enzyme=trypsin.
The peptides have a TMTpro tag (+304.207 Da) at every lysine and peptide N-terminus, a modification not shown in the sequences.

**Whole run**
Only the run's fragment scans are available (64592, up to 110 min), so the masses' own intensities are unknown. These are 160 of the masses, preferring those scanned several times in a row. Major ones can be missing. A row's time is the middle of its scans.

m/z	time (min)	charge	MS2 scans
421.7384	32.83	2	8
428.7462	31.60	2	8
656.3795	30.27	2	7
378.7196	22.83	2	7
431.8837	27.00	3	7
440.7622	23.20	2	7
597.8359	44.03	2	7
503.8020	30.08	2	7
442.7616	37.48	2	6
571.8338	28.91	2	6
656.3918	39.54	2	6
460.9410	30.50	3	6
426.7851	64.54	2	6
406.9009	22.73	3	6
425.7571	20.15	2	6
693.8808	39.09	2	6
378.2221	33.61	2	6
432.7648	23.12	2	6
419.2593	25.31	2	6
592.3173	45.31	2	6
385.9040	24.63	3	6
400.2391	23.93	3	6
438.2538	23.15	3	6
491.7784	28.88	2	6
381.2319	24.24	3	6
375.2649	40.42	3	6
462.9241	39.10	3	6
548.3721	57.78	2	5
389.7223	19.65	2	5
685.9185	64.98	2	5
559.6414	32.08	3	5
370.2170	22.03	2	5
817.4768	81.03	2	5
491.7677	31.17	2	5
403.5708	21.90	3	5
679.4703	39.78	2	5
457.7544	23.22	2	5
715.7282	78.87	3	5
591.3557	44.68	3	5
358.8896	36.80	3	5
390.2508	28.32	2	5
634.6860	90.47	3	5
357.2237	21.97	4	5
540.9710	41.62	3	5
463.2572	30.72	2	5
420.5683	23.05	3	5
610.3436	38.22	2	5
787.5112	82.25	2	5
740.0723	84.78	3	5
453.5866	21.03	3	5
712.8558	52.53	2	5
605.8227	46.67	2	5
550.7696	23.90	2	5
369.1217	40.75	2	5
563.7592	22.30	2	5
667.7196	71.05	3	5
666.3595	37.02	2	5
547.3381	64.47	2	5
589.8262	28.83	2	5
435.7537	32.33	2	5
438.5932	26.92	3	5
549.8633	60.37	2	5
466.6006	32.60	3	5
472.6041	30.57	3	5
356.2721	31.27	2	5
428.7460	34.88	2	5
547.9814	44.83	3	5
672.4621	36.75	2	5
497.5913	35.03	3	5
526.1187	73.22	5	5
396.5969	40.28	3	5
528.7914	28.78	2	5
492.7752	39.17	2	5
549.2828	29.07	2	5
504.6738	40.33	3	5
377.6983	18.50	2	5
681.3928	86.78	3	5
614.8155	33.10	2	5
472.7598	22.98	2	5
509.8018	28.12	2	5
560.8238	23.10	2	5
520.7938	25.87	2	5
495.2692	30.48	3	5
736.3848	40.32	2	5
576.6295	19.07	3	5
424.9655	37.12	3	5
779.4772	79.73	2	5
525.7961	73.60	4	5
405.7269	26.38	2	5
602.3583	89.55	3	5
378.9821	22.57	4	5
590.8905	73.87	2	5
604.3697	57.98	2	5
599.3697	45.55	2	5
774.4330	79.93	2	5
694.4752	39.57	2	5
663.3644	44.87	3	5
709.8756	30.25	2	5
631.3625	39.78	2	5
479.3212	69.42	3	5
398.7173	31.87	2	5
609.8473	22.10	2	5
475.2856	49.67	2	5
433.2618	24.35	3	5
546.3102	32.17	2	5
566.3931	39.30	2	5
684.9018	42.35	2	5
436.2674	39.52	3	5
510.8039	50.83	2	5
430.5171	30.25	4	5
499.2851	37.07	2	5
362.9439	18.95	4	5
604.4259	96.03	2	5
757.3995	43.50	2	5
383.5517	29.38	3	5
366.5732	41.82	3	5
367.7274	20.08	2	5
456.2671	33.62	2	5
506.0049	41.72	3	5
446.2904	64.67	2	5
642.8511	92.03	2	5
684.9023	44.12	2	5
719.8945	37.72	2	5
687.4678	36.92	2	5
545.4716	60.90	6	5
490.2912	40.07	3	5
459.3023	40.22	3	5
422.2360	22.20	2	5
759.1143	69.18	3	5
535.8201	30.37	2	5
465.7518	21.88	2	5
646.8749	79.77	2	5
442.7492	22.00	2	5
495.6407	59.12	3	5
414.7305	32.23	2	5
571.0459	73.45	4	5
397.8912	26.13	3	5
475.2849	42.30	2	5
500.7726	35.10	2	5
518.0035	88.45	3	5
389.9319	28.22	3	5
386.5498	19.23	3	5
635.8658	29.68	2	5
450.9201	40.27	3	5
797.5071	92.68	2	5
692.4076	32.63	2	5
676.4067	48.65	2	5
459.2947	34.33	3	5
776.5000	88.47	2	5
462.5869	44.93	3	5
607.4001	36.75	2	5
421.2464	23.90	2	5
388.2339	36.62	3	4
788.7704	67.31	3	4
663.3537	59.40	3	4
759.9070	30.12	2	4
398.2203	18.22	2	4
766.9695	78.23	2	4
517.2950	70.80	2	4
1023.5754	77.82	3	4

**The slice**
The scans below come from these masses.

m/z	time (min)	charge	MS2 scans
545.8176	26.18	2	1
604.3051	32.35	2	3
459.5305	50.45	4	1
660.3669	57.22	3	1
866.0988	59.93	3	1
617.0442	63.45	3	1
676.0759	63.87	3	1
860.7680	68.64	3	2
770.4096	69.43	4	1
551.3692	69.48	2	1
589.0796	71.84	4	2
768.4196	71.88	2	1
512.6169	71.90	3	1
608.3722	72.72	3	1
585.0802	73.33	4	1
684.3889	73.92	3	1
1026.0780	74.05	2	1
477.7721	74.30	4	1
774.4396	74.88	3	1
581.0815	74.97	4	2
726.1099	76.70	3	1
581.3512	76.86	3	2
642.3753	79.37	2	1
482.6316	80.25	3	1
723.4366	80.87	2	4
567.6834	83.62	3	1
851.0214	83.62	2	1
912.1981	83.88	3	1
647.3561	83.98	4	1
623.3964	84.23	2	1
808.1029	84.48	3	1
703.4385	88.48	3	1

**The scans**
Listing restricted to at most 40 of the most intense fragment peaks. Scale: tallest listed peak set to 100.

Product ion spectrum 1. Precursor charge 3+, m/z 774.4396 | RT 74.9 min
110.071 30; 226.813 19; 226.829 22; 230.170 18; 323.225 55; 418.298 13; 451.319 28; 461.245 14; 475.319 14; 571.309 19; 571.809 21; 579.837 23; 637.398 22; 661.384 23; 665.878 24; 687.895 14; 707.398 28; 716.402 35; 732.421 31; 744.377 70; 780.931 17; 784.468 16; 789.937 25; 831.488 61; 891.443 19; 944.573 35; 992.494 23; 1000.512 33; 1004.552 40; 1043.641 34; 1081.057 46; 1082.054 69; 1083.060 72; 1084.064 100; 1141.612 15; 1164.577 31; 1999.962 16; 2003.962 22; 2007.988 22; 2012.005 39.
Top candidate: LGADAVIVHHGYFWK
Confidence: 99%
Peak assignments: 831.488 -> b6 | 1004.552 -> y5 | 944.573 -> b7 | 1043.641 -> b8 | 732.421 -> b5 | 110.071 -> imm H | 451.319 -> y1 | 661.384 -> b4 | 637.398 -> y2 | 571.809 -> y6 2+ M+1 | 571.309 -> y6 2+ | 784.468 -> y3 | 1141.612 -> y6 | 475.319 -> b2 | 687.895 -> b11 2+ | 418.298 -> b1

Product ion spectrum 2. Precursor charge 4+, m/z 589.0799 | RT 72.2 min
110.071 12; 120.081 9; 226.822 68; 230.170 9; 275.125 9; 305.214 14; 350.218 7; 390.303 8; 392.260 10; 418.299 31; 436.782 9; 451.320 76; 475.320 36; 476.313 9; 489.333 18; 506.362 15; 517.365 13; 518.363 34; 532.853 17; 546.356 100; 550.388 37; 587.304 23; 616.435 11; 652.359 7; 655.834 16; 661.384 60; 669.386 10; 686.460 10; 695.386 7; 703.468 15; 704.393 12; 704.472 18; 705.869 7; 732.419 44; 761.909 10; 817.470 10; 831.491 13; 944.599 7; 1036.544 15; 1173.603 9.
Relative to scan 1, the neutral mass is about 31.99 Da heavier. The peaks in common include scan 1's b1, b2, b4, b5, b6 and y1. Moved by the same mass, divided by the ion's charge: scan 1's y2 to 669.386, y5 to 1036.544, y6 to 1173.603, y6 2+ to 587.304.
Top candidate: LGADAVIVHHGYFW[+31.9898]K
Confidence: 90%
Peak assignments: 546.356 -> b3 | 451.320 -> y1 | 661.384 -> b4 | 732.419 -> b5 | 475.320 -> b2 | 518.363 -> a3 | 418.299 -> b1 | 587.304 -> y6 2+ | 655.834 -> y7 2+ | 1036.544 -> y5 | 305.214 -> cleaved tag | 831.491 -> b6 | 110.071 -> imm H | 761.909 -> y9 2+ | 669.386 -> y2 | 120.081 -> imm F | 1173.603 -> y6 | 275.125 -> HH internal | 390.303 -> a1 | 652.359 -> y2-NH3 | 350.218 -> IVH internal

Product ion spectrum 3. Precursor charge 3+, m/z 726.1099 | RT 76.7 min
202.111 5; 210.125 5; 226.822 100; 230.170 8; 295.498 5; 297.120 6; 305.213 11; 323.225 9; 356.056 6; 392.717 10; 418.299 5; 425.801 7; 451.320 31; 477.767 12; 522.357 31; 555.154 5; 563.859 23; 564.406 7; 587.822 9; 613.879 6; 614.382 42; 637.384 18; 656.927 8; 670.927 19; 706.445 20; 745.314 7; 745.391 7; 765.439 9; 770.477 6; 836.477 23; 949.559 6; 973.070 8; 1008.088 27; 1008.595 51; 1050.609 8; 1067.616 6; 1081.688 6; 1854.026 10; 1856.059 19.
Top candidate: KLFETIAQDAK
Confidence: 99%
Peak assignments: 614.382 -> b5 2+ | 451.320 -> y1 | 522.357 -> y2 | 563.859 -> b4 2+ | 836.477 -> y5 | 706.445 -> b7 2+ | 670.927 -> b6 2+ | 637.384 -> y3 | 305.213 -> cleaved tag | 765.439 -> y4 | 1050.609 -> y7 | 425.801 -> b2 2+ | 770.477 -> b8 2+ | 949.559 -> y6

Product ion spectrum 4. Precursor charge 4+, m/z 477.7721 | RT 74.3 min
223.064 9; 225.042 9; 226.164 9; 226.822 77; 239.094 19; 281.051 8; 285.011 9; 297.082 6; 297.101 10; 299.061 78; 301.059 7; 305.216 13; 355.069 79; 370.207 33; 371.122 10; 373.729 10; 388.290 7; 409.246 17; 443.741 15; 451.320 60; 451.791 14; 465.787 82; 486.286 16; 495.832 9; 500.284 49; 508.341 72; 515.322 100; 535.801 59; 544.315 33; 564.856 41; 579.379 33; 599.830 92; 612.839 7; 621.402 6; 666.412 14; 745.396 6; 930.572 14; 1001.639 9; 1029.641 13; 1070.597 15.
Top candidate: RYDFLAQMAGK
Confidence: 99%
Peak assignments: 599.830 -> b7 2+ | 508.341 -> y2 | 451.320 -> y1 | 535.801 -> b6 2+ | 500.284 -> b5 2+ | 370.207 -> b3 2+ | 579.379 -> y3 | 443.741 -> b4 2+ | 1070.597 -> b6 | 305.216 -> cleaved tag | 226.164 -> y1 2+

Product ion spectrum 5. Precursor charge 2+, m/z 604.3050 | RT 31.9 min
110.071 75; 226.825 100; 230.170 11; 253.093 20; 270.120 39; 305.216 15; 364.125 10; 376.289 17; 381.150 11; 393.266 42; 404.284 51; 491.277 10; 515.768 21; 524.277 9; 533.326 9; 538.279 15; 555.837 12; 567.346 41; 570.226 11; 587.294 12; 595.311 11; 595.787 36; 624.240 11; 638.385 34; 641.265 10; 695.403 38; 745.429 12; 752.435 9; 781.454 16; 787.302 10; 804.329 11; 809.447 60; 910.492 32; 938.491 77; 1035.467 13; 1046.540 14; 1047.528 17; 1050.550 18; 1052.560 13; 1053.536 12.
Top candidate: VYAGNEHN
Confidence: 99%
Peak assignments: 938.491 -> b6 | 110.071 -> imm H | 809.447 -> b5 | 404.284 -> b1 | 567.346 -> b2 | 270.120 -> y2 | 695.403 -> b4 | 595.787 -> prec-NH3 2+ | 638.385 -> b3 | 910.492 -> a6 | 253.093 -> y2-NH3 | 376.289 -> a1 | 781.454 -> a5 | 538.279 -> b7 2+ | 305.216 -> cleaved tag | 624.240 -> y6-NH3 | 570.226 -> y5 | 804.329 -> y7 | 381.150 -> y3-H2O | 787.302 -> y7-NH3 | 641.265 -> y6

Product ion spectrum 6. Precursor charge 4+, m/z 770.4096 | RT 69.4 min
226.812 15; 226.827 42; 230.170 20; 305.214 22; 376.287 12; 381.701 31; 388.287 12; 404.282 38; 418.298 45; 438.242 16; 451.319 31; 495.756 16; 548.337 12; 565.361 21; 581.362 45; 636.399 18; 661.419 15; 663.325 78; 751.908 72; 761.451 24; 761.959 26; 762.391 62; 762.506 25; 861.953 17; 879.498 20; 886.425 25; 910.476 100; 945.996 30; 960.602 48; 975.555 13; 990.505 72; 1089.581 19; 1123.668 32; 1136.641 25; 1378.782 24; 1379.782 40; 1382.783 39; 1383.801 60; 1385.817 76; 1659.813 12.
Top candidate: ENDVIDVVAPGYPSKPEEVEGAR
Confidence: 90%
Peak assignments: 910.476 -> y14 2+ | 663.325 -> b3 | 751.908 -> y11 2+ | 990.505 -> b6 | 762.391 -> b4 | 945.996 -> y15 2+ | 886.425 -> y8 | 305.214 -> cleaved tag | 1089.581 -> b7 | 861.953 -> y13 2+
Further peaks fit a co-eluting peptide: VGSLGWANK, 2+, precursor 770.46. Ions: 451.319 -> y1 | 548.337 -> b3 | 565.361 -> y2 | 636.399 -> y3 | 661.419 -> b4 | 879.498 -> y5 | 975.555 -> b7 | 1136.641 -> y8

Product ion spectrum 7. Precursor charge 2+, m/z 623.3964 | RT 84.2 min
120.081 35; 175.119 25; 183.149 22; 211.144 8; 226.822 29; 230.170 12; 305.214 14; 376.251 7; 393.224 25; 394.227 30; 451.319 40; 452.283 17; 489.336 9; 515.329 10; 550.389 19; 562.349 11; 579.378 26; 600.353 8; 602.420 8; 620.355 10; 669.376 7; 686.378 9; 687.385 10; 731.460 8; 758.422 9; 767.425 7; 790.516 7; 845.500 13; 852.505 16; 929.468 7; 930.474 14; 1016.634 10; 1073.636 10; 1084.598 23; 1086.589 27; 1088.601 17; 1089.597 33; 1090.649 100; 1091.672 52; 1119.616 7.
Top candidate: AIIENLLR
Confidence: 45%
Runners-up: AILENILR (45%)
Mass alone cannot separate the I and L versions.
Peak assignments (top candidate): 175.119 -> y1 | 305.214 -> cleaved tag | 845.500 -> b5 | 515.329 -> y4 | 489.336 -> b2 | 602.420 -> b3 | 731.460 -> b4 | 376.251 -> b1

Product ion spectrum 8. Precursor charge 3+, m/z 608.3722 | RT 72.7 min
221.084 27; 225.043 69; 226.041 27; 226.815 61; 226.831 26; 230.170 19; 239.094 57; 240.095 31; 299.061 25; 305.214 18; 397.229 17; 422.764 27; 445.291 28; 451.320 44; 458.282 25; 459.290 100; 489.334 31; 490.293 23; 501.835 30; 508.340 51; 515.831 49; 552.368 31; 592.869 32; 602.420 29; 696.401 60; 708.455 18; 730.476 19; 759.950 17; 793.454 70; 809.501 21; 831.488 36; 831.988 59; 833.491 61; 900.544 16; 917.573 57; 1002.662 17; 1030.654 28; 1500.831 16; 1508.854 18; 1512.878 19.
Top candidate: RLLTELPGMGK
Confidence: 99%
Peak assignments: 459.290 -> b5 2+ | 793.454 -> y5 | 696.401 -> y4 | 917.573 -> b5 | 508.340 -> y2 | 515.831 -> b6 2+ | 451.320 -> y1 | 592.869 -> b8 2+ | 1030.654 -> b6 | 305.214 -> cleaved tag | 1002.662 -> a6 | 397.229 -> y5 2+ | 900.544 -> b5-NH3

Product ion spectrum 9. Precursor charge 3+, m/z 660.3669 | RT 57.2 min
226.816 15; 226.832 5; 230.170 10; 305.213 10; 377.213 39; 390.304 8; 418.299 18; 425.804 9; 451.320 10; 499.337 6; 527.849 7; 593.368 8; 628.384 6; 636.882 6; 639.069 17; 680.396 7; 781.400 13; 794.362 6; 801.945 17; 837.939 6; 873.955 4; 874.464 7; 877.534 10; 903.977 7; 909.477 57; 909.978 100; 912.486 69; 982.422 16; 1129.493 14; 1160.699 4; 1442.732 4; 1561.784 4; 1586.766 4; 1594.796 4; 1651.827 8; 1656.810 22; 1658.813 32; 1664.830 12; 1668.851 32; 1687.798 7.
Top candidate: IKFGMSSQDTTR
Confidence: 99%
Peak assignments: 377.213 -> y3 | 418.299 -> b1 | 801.945 -> b9 2+ | 982.422 -> y9 | 1129.493 -> y10 | 781.400 -> y11 2+ | 305.213 -> cleaved tag | 425.804 -> b2 2+ | 390.304 -> a1 | 593.368 -> b5 2+ | 527.849 -> b4 2+ | 680.396 -> b7 2+ | 794.362 -> y7 | 499.337 -> b3 2+ | 636.882 -> b6 2+ | 1561.784 -> y11

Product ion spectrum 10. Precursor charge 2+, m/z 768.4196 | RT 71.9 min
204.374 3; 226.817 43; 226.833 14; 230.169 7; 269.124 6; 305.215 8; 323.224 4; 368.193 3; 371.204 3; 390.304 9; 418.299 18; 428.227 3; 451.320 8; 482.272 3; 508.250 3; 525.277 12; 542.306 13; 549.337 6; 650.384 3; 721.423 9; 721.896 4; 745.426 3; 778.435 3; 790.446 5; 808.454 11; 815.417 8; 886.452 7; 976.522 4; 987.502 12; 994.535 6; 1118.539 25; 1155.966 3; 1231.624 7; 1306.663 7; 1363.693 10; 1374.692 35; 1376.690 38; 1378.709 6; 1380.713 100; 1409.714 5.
Top candidate: LMTASWPGNVR
Confidence: 99%
Peak assignments: 1118.539 -> y10 | 418.299 -> b1 | 542.306 -> y5 | 525.277 -> y5-NH3 | 987.502 -> y9 | 808.454 -> b5 | 390.304 -> a1 | 721.423 -> b4 | 815.417 -> y7 | 305.215 -> cleaved tag | 886.452 -> y8 | 269.124 -> PGN internal | 994.535 -> b6 | 549.337 -> b2 | 790.446 -> b5-H2O | 976.522 -> b6-H2O | 650.384 -> b3 | 371.204 -> y3-NH3 | 368.193 -> PGNV internal | 428.227 -> y4-NH3

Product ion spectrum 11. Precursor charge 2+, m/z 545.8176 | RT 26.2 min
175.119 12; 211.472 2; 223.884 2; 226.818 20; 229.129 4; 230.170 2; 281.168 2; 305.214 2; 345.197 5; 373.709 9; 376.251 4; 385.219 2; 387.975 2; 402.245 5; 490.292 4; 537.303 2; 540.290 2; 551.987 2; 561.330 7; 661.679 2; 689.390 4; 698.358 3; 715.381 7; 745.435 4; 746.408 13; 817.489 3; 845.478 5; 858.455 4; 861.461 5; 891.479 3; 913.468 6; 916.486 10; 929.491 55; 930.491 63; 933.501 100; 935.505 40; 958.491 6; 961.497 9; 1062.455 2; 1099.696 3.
Top candidate: ANAQGVAR
Confidence: 99%
Peak assignments: 746.408 -> b5 | 175.119 -> y1 | 561.330 -> b3 | 715.381 -> y7 | 845.478 -> b6 | 402.245 -> y4 | 490.292 -> b2 | 689.390 -> b4 | 229.129 -> y2-NH3 | 376.251 -> b1 | 698.358 -> y7-NH3 | 817.489 -> a6 | 537.303 -> prec-NH3 2+ | 385.219 -> y4-NH3 | 305.214 -> cleaved tag

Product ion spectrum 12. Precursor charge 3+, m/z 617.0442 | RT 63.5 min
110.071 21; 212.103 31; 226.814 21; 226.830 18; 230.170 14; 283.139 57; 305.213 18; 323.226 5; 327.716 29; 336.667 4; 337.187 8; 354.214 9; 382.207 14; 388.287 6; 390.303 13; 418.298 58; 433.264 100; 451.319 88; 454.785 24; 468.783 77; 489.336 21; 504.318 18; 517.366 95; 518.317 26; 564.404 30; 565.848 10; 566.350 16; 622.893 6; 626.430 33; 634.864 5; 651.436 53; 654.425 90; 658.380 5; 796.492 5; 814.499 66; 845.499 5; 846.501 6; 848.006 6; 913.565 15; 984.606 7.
Top candidate: LVHPNAVYSIK
Confidence: 99%
Peak assignments: 433.264 -> b5 2+ | 517.366 -> b2 | 654.425 -> b3 | 451.319 -> y1 | 468.783 -> b6 2+ | 814.499 -> y4 | 418.298 -> b1 | 283.139 -> PNA internal | 651.436 -> y3 | 626.430 -> a3 | 212.103 -> PN internal | 564.404 -> y2 | 327.716 -> b3 2+ | 518.317 -> b7 2+ | 110.071 -> imm H | 305.213 -> cleaved tag | 913.565 -> y5 | 382.207 -> PNAV internal | 390.303 -> a1 | 984.606 -> y6 | 796.492 -> y4-H2O

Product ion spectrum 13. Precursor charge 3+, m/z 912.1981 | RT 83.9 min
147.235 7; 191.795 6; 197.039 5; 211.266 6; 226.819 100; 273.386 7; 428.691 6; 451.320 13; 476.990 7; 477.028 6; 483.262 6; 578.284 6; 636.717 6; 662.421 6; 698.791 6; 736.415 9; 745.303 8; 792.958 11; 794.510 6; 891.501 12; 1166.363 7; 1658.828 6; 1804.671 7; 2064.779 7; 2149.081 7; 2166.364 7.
Top candidate: not identified

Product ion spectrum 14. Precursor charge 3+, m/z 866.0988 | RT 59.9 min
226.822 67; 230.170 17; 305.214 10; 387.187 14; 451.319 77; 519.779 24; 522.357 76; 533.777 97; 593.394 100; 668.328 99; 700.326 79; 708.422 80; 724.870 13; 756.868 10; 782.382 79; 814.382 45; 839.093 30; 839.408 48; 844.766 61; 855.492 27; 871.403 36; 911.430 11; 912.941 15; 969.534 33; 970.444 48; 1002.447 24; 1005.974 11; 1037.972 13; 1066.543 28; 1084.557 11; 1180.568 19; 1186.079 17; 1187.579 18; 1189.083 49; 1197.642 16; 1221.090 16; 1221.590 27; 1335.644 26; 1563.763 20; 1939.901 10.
Top candidate: YRPETDM[+15.9949]ADLDNFDAAK
Confidence: 99%
Peak assignments: 593.394 -> y3 | 533.777 -> b6 2+ | 708.422 -> y4 | 700.326 -> b9 2+ | 451.319 -> y1 | 522.357 -> y2 | 844.766 -> prec-CH4SO 3+ | 814.382 -> b11 2+ | 871.403 -> b12 2+ | 969.534 -> y6 | 1066.543 -> b6 | 855.492 -> y5 | 1335.644 -> b9-CH4SO | 1002.447 -> b14 2+ | 1563.763 -> b11-CH4SO | 1197.642 -> y8 | 1037.972 -> b15 2+ | 1084.557 -> y7 | 1939.901 -> b14-CH4SO | 756.868 -> b10 2+ | 305.214 -> cleaved tag

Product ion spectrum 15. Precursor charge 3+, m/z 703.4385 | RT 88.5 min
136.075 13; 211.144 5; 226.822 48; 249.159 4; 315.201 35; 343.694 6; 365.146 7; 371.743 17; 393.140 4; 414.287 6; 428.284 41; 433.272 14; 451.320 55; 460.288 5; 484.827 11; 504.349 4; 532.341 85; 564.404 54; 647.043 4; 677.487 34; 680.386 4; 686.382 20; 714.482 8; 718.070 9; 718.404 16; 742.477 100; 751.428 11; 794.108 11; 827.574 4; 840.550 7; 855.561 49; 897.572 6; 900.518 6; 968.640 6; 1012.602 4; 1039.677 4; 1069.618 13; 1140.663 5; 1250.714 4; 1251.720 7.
Top candidate: GAVPIILAGN[+0.9840]GYLLK
Confidence: 98%
Peak assignments: 742.477 -> b5 | 532.341 -> b3 | 451.320 -> y1 | 564.404 -> y2 | 855.561 -> b6 | 677.487 -> y3 | 433.272 -> b2 | 136.075 -> imm Y | 1069.618 -> y7 | 714.482 -> a5 | 840.550 -> y4 | 1251.720 -> b11-NH3 | 897.572 -> y5 | 968.640 -> b7 | 1140.663 -> y8 | 211.144 -> PI internal | 1012.602 -> y6 | 504.349 -> a3 | 1039.677 -> b8 | 393.140 -> GN[+0.9840]GY internal

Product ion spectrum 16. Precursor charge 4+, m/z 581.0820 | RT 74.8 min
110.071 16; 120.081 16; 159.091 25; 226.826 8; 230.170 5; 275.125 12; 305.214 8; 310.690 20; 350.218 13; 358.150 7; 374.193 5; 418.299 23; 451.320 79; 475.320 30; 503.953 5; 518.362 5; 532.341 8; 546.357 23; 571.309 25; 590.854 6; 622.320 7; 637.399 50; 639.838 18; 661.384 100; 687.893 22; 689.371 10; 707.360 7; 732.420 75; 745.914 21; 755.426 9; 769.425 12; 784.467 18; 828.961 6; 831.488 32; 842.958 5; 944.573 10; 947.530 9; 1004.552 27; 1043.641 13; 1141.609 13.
Same neutral mass as scan 1, at another charge and at about the same time. Recurring here: scan 1's b8, b11 2+, y1, y2, y3, y5, y6 and y6 2+.
Top candidate: LGADAVIVHHGYFWK
Confidence: 99%
Peak assignments: 661.384 -> b4 | 451.320 -> y1 | 732.420 -> b5 | 637.399 -> y2 | 831.488 -> b6 | 475.320 -> b2 | 1004.552 -> y5 | 571.309 -> y6 2+ | 159.091 -> imm W | 418.299 -> b1 | 546.357 -> b3 | 687.893 -> b11 2+ | 745.914 -> y9 2+ | 310.690 -> y2-NH3 2+ | 784.467 -> y3 | 639.838 -> y7 2+ | 110.071 -> imm H | 120.081 -> imm F | 350.218 -> IVH internal | 1043.641 -> b8 | 1141.609 -> y6 | 769.425 -> b12 2+ | 275.125 -> HH internal | 944.573 -> b7 | 689.371 -> y8 2+ | 947.530 -> y4 | 305.214 -> cleaved tag | 358.150 -> HGY internal | 590.854 -> b9 2+ | 518.362 -> a3 | 842.958 -> b13 2+ | 374.193 -> VHH internal

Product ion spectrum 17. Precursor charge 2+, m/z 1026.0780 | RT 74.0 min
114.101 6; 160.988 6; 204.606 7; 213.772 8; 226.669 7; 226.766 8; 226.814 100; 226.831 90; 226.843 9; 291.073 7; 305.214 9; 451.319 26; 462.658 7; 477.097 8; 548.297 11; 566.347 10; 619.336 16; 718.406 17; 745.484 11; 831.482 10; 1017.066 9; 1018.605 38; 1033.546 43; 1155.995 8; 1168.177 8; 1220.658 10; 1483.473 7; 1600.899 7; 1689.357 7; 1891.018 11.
Top candidate: GGEAVLSDPELLDK
Confidence: 99%
Peak assignments: 1033.546 -> b8 | 1018.605 -> y6 | 451.319 -> y1 | 718.406 -> b5 | 619.336 -> b4 | 548.297 -> b3 | 831.482 -> b6 | 1220.658 -> y8 | 566.347 -> y2 | 305.214 -> cleaved tag | 1017.066 -> prec-H2O 2+

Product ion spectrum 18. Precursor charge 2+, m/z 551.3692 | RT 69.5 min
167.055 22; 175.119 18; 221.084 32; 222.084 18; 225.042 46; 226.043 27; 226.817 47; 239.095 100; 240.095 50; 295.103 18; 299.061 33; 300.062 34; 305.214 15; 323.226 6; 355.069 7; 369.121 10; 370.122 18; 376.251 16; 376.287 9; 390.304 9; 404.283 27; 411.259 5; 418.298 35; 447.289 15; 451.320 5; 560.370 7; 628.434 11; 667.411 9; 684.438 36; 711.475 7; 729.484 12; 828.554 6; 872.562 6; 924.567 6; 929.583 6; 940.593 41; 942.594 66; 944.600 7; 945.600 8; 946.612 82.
Top candidate: LPITVVR
Confidence: 95%
Peak assignments: 684.438 -> y6 | 418.298 -> b1 | 175.119 -> y1 | 305.214 -> cleaved tag | 729.484 -> b4 | 628.434 -> b3 | 667.411 -> y6-NH3 | 390.304 -> a1 | 711.475 -> b4-H2O | 828.554 -> b5

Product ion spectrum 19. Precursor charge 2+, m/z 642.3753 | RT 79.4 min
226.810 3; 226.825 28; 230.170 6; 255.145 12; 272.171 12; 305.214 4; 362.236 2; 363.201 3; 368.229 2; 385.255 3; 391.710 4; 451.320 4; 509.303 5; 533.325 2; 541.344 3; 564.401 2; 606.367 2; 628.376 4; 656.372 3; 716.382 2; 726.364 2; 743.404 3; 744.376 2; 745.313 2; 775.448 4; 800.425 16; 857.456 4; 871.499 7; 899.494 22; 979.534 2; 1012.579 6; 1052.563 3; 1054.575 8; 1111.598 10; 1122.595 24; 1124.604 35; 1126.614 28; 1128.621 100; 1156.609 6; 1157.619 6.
Top candidate: GFFSGVIPR
Confidence: 50%
Runners-up: GFFSGVLPR (50%)
Mass alone cannot separate the I and L versions.
Peak assignments (top candidate): 899.494 -> b6 | 800.425 -> b5 | 272.171 -> y2 | 255.145 -> y2-NH3 | 871.499 -> a6 | 1012.579 -> b7 | 509.303 -> b2 | 305.214 -> cleaved tag | 628.376 -> y6 | 775.448 -> y7 | 743.404 -> b4 | 385.255 -> y3 | 656.372 -> b3 | 541.344 -> y5 | 362.236 -> b1 | 368.229 -> y3-NH3

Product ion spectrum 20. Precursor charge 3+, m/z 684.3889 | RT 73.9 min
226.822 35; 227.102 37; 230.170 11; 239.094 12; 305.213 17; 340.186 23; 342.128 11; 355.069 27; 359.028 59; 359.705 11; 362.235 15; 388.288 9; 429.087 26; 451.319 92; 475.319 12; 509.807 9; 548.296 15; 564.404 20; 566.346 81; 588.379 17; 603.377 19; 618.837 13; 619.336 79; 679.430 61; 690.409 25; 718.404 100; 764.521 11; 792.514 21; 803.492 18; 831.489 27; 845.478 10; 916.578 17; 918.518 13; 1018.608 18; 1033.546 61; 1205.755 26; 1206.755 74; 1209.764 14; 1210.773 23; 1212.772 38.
Same neutral mass as scan 17, at another charge and at about the same time. Shared peaks include that scan's b3, b4, b5, b6, b8, y1, y2 and y6.
Top candidate: GGEAVLSDPELLDK
Confidence: 99%
Peak assignments: 718.404 -> b5 | 451.319 -> y1 | 566.346 -> y2 | 619.336 -> b4 | 679.430 -> y3 | 1033.546 -> b8 | 227.102 -> PE internal | 831.489 -> b6 | 340.186 -> PEL internal | 792.514 -> y4 | 1018.608 -> y6 | 305.213 -> cleaved tag | 548.296 -> b3 | 362.235 -> b1 | 918.518 -> b7 | 342.128 -> DPE internal | 509.807 -> y6 2+
Further peaks fit a co-eluting peptide: GIQSLLK, 2+, precursor 683.95. Ions: 475.319 -> b2 | 564.404 -> y2 | 603.377 -> b3 | 690.409 -> b4 | 764.521 -> y4 | 803.492 -> b5 | 916.578 -> b6

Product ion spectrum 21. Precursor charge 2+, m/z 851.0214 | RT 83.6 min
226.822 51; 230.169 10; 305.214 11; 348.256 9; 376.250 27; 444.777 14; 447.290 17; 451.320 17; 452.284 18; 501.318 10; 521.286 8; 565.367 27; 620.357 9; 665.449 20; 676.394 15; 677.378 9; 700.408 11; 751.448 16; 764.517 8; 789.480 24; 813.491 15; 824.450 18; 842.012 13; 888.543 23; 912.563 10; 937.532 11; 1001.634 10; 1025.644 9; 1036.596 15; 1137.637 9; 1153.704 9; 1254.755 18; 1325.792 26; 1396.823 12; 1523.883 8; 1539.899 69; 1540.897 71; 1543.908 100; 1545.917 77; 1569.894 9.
Top candidate: AATQLVIAQVLNR
Confidence: 99%
Peak assignments: 376.250 -> b1 | 1325.792 -> y12 | 789.480 -> b5 | 888.543 -> b6 | 1254.755 -> y11 | 447.290 -> b2 | 676.394 -> b4 | 813.491 -> y7 | 842.012 -> prec-H2O 2+ | 305.214 -> cleaved tag | 700.408 -> y6 | 1001.634 -> b7 | 912.563 -> y8 | 501.318 -> y4 | 1025.644 -> y9 | 1153.704 -> y10 | 348.256 -> a1

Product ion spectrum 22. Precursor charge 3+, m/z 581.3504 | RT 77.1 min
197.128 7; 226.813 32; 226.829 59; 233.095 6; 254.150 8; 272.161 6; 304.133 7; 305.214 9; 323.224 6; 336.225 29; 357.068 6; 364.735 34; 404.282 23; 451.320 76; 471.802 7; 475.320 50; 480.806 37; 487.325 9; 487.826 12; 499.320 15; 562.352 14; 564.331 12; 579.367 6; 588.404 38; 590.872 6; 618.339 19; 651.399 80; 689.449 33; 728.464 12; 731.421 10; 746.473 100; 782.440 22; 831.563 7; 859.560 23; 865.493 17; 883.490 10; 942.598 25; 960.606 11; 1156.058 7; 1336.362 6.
Top candidate: VALTGLTMAEK
Confidence: 99%
Peak assignments: 746.473 -> b5 | 651.399 -> y3 | 451.320 -> y1 | 475.320 -> b2 | 588.404 -> b3 | 689.449 -> b4 | 942.598 -> b7-H2O | 859.560 -> b6 | 404.282 -> b1 | 782.440 -> y4 | 562.352 -> y2-H2O | 728.464 -> b5-H2O | 960.606 -> b7 | 883.490 -> y5 | 305.214 -> cleaved tag | 254.150 -> LTG-H2O internal | 831.563 -> a6 | 304.133 -> TMA internal | 272.161 -> LTG internal | 233.095 -> TM internal

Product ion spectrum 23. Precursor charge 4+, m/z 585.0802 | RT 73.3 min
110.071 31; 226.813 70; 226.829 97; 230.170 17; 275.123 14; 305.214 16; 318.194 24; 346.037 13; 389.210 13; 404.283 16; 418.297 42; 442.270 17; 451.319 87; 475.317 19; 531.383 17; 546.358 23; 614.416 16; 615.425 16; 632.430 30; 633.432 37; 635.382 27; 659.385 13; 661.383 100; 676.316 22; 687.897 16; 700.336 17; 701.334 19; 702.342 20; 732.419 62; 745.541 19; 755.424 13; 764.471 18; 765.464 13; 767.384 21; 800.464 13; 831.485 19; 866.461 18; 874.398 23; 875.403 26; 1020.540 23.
Against scan 16, the neutral mass is about 15.99 Da heavier. Shared peaks include scan 16's b1, b2, b3, b4, b5, b6, b11 2+ and y1. Moved by the same mass: that scan's y3 to 800.464, y5 to 1020.540.
Top candidate: LGADAVIVHHGYFW[+15.9949]K
Confidence: 75%
Runners-up: something unlisted (25%)
Peak assignments: 661.383 -> b4 | 451.319 -> y1 | 732.419 -> b5 | 418.297 -> b1 | 110.071 -> imm H | 635.382 -> y2-H2O | 1020.540 -> y5 | 546.358 -> b3 | 831.485 -> b6 | 475.317 -> b2 | 305.214 -> cleaved tag | 687.897 -> b11 2+ | 275.123 -> HH internal | 659.385 -> b10 2+ | 800.464 -> y3

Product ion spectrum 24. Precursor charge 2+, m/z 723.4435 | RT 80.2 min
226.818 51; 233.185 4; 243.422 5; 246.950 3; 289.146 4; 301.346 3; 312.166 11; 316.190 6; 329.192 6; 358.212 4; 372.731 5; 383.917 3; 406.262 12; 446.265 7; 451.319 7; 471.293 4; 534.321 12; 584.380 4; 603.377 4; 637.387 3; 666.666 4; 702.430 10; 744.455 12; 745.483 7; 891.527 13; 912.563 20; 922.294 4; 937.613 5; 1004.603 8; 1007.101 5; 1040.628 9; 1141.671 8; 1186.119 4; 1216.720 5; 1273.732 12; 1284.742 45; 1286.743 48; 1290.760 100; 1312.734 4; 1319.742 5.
Top candidate: TQPLFLIGPR
Confidence: 99%
Peak assignments: 912.563 -> y8 | 891.527 -> b5 | 406.262 -> b1 | 534.321 -> b2 | 744.455 -> b4 | 312.166 -> y3-NH3 | 702.430 -> y6 | 1040.628 -> y9 | 1004.603 -> b6 | 329.192 -> y3 | 358.212 -> PLF internal | 603.377 -> a3 | 584.380 -> PLFLI internal

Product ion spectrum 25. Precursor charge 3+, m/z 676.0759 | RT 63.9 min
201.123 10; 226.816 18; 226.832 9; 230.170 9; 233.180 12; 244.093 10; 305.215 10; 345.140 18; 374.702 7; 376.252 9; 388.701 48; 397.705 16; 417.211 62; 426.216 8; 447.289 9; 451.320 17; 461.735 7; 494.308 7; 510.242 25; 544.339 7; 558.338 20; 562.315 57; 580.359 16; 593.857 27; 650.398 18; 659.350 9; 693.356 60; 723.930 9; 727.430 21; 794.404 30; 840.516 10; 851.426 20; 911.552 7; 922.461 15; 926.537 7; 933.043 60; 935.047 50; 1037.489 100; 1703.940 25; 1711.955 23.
Top candidate: KYSQALFEK
Confidence: 99%
Peak assignments: 593.857 -> b5 2+ | 727.430 -> y3 | 558.338 -> b4 2+ | 650.398 -> b6 2+ | 451.320 -> y1 | 580.359 -> y2 | 305.215 -> cleaved tag | 840.516 -> y4 | 723.930 -> b7 2+ | 911.552 -> y5 | 494.308 -> b3 2+

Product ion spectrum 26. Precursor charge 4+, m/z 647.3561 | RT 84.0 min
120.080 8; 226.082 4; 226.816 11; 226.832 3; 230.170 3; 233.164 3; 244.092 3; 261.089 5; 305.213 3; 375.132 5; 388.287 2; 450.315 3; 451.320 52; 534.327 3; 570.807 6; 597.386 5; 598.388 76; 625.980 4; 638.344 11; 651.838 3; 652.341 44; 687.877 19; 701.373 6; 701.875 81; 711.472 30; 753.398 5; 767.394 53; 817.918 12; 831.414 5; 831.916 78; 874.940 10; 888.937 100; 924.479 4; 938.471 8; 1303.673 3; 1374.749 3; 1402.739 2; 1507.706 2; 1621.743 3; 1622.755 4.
Top candidate: FQRPYGSYVMENVLFK
Confidence: 99%
Peak assignments: 888.937 -> b12 2+ | 701.875 -> b9 2+ | 831.916 -> b11 2+ | 598.388 -> y2 | 767.394 -> b10 2+ | 451.320 -> y1 | 652.341 -> b8 2+ | 711.472 -> y3 | 938.471 -> b13 2+ | 120.080 -> imm F | 570.807 -> b7 2+ | 261.089 -> ME internal | 375.132 -> MEN internal | 226.082 -> EN-H2O internal | 1303.673 -> b8 | 305.213 -> cleaved tag | 1374.749 -> a9 | 244.092 -> EN internal | 1402.739 -> b9

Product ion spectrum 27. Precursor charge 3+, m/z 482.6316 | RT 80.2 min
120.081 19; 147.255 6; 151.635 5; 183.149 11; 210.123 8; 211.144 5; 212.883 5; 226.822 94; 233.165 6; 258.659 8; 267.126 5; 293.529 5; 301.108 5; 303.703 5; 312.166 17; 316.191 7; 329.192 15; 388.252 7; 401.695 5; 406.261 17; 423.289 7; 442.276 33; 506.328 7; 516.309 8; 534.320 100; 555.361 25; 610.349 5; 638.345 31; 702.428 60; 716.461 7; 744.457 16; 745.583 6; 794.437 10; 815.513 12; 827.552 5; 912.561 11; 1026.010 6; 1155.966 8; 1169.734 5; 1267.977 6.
Same neutral mass as scan 24, at another charge and at about the same time. Recurring here: that scan's b1, b2, b4, y3, y6 and y8.
Top candidate: TQPLFLIGPR
Confidence: 99%
Peak assignments: 534.320 -> b2 | 702.428 -> y6 | 442.276 -> y4 | 555.361 -> y5 | 120.081 -> imm F | 312.166 -> y3-NH3 | 406.261 -> b1 | 744.457 -> b4 | 329.192 -> y3 | 815.513 -> y7 | 183.149 -> PL-CO internal | 912.561 -> y8 | 516.309 -> b2-H2O | 716.461 -> a4 | 506.328 -> a2 | 211.144 -> PL internal

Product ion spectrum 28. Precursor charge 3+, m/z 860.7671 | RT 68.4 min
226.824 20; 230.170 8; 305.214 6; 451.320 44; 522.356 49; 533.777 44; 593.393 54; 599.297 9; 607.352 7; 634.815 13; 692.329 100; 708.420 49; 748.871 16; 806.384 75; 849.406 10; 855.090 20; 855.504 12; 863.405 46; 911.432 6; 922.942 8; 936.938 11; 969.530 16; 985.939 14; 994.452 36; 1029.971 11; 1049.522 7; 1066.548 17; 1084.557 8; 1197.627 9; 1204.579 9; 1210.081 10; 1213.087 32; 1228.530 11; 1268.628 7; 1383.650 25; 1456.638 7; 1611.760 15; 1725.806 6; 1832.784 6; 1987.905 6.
Relative to scan 14, this peptide measures about 16.00 Da lighter. Recurring here: that scan's b6, b6 2+, y1, y2, y3, y4, y6 and y7. Moved by the same mass, divided by the ion's charge: scan 14's b9 2+ to 692.329, b10 2+ to 748.871, b11 2+ to 806.384, b12 2+ to 863.405, b14 2+ to 994.452.
Top candidate: YRPETDMADLDNFDAAK
Confidence: 99%
Peak assignments: 692.329 -> b9 2+ | 806.384 -> b11 2+ | 593.393 -> y3 | 708.420 -> y4 | 522.356 -> y2 | 863.405 -> b12 2+ | 451.320 -> y1 | 533.777 -> b6 2+ | 994.452 -> b14 2+ | 1383.650 -> b9 | 855.090 -> prec-NH3 3+ | 1066.548 -> b6 | 969.530 -> y6 | 748.871 -> b10 2+ | 1611.760 -> b11 | 985.939 -> b14-NH3 2+ | 634.815 -> b8 2+ | 936.938 -> b13 2+ | 1029.971 -> b15 2+ | 599.297 -> b7 2+ | 1084.557 -> y7 | 1049.522 -> b6-NH3 | 1268.628 -> b8 | 607.352 -> b2-NH3 | 1987.905 -> b14 | 1725.806 -> b12 | 305.214 -> cleaved tag

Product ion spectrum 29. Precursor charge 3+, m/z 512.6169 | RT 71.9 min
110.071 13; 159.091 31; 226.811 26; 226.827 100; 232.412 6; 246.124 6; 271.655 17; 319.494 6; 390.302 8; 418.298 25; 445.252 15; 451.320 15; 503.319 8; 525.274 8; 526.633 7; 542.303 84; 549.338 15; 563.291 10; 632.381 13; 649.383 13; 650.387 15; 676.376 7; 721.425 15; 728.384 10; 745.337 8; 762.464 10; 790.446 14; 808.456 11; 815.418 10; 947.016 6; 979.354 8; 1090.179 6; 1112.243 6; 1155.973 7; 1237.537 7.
The same neutral mass as scan 10, in a different charge state and at about the same time. The peaks in common include scan 10's b1, b2, b3, b4, b5, y5 and y7.
Top candidate: LMTASWPGNVR
Confidence: 99%
Peak assignments: 542.303 -> y5 | 159.091 -> imm W | 418.298 -> b1 | 271.655 -> y5 2+ | 650.387 -> b3 | 445.252 -> y4 | 549.338 -> b2 | 721.425 -> b4 | 790.446 -> b5-H2O | 632.381 -> b3-H2O | 808.456 -> b5 | 815.418 -> y7 | 728.384 -> y6 | 525.274 -> y5-NH3 | 390.302 -> a1

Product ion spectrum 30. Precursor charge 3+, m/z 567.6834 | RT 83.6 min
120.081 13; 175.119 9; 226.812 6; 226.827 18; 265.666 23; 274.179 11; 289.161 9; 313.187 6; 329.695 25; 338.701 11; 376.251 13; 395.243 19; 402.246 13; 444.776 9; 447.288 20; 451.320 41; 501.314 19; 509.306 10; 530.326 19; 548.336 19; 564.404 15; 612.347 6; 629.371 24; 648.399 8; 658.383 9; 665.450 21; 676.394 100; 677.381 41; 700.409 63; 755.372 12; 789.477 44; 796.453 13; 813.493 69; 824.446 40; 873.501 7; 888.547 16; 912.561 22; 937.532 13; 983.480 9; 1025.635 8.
Same neutral mass as scan 21, in a different charge state and at about the same time. The peaks in common include that scan's b2, b4, b5, b6, y4, y6, y7 and y8.
Top candidate: AATQLVIAQVLNR
Confidence: 99%
Peak assignments: 676.394 -> b4 | 813.493 -> y7 | 700.409 -> y6 | 789.477 -> b5 | 629.371 -> y5 | 912.561 -> y8 | 447.288 -> b2 | 548.336 -> b3 | 530.326 -> b3-H2O | 501.314 -> y4 | 888.547 -> b6 | 376.251 -> b1 | 402.246 -> y3 | 658.383 -> b4-H2O | 175.119 -> y1 | 289.161 -> y2 | 648.399 -> a4 | 313.187 -> IAQ internal | 612.347 -> y5-NH3

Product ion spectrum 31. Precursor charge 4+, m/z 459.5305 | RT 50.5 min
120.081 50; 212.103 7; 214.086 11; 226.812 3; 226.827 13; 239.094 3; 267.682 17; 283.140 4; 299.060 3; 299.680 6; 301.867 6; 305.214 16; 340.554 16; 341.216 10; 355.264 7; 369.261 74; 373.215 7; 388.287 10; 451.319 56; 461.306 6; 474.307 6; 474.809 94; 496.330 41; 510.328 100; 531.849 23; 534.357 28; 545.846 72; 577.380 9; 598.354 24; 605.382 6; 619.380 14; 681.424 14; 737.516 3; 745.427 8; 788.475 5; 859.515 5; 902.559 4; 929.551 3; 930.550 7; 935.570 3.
Top candidate: KPNAAFM[+15.9949]K
Confidence: 99%
Peak assignments: 510.328 -> b4 2+ | 474.809 -> b3 2+ | 369.261 -> b1 2+ | 545.846 -> b5 2+ | 451.319 -> y1 | 120.081 -> imm F | 534.357 -> y2-CH4SO | 598.354 -> y2 | 267.682 -> y2-CH4SO 2+ | 305.214 -> cleaved tag | 619.380 -> b6 2+ | 681.424 -> y3-CH4SO | 341.216 -> y3-CH4SO 2+ | 745.427 -> y3 | 212.103 -> PN internal | 373.215 -> y3 2+ | 299.680 -> y2 2+ | 283.140 -> PNA internal | 737.516 -> b1

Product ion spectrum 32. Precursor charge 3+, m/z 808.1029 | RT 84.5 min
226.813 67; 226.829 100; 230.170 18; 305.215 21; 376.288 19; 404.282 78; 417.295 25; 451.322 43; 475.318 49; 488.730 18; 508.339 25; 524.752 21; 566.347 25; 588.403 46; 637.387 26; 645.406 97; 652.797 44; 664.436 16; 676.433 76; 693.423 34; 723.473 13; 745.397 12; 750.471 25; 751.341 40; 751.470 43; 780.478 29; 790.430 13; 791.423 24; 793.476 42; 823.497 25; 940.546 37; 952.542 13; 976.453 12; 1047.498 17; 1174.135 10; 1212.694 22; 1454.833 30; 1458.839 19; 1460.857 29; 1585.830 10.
Top candidate: SEDDPQAQELAALIADK
Confidence: 90%
Peak assignments: 451.322 -> y1 | 751.341 -> b4 | 637.387 -> y3 | 750.471 -> y4 | 566.347 -> y2 | 305.215 -> cleaved tag | 1047.498 -> b7 | 976.453 -> b6
Further peaks fit a co-eluting peptide: VFLEFPAGK, 2+, precursor 808.49. Ions: 664.436 -> b3 | 676.433 -> y4 | 793.476 -> b4 | 823.497 -> y5 | 940.546 -> b5 | 952.542 -> y6 | 1212.694 -> y8

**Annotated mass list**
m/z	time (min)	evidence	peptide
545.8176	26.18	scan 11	ANAQGVAR
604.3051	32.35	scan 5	VYAGNEHN
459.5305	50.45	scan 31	KPNAAFM[+15.9949]K
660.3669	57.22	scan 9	IKFGMSSQDTTR
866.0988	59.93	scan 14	YRPETDM[+15.9949]ADLDNFDAAK
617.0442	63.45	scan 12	LVHPNAVYSIK
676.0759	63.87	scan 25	KYSQALFEK
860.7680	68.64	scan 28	YRPETDMADLDNFDAAK
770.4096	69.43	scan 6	ENDVIDVVAPGYPSKPEEVEGAR
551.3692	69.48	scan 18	LPITVVR
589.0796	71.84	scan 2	LGADAVIVHHGYFW[+31.9898]K
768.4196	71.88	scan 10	LMTASWPGNVR
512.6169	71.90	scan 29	LMTASWPGNVR
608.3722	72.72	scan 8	RLLTELPGMGK
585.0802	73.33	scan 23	LGADAVIVHHGYFW[+15.9949]K (uncertain)
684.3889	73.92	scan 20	GGEAVLSDPELLDK
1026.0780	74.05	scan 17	GGEAVLSDPELLDK
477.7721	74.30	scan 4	RYDFLAQMAGK
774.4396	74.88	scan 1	LGADAVIVHHGYFWK
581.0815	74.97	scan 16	LGADAVIVHHGYFWK
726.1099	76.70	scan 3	KLFETIAQDAK
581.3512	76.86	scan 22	VALTGLTMAEK
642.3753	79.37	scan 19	GFFSGVIPR (I or L uncertain)
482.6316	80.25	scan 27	TQPLFLIGPR
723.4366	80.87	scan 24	TQPLFLIGPR
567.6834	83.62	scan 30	AATQLVIAQVLNR
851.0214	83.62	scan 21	AATQLVIAQVLNR
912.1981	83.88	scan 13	unknown
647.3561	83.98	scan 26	FQRPYGSYVMENVLFK
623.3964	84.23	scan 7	AIIENLLR (I or L uncertain)
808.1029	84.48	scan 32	SEDDPQAQELAALIADK
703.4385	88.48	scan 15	GAVPIILAGN[+0.9840]GYLLK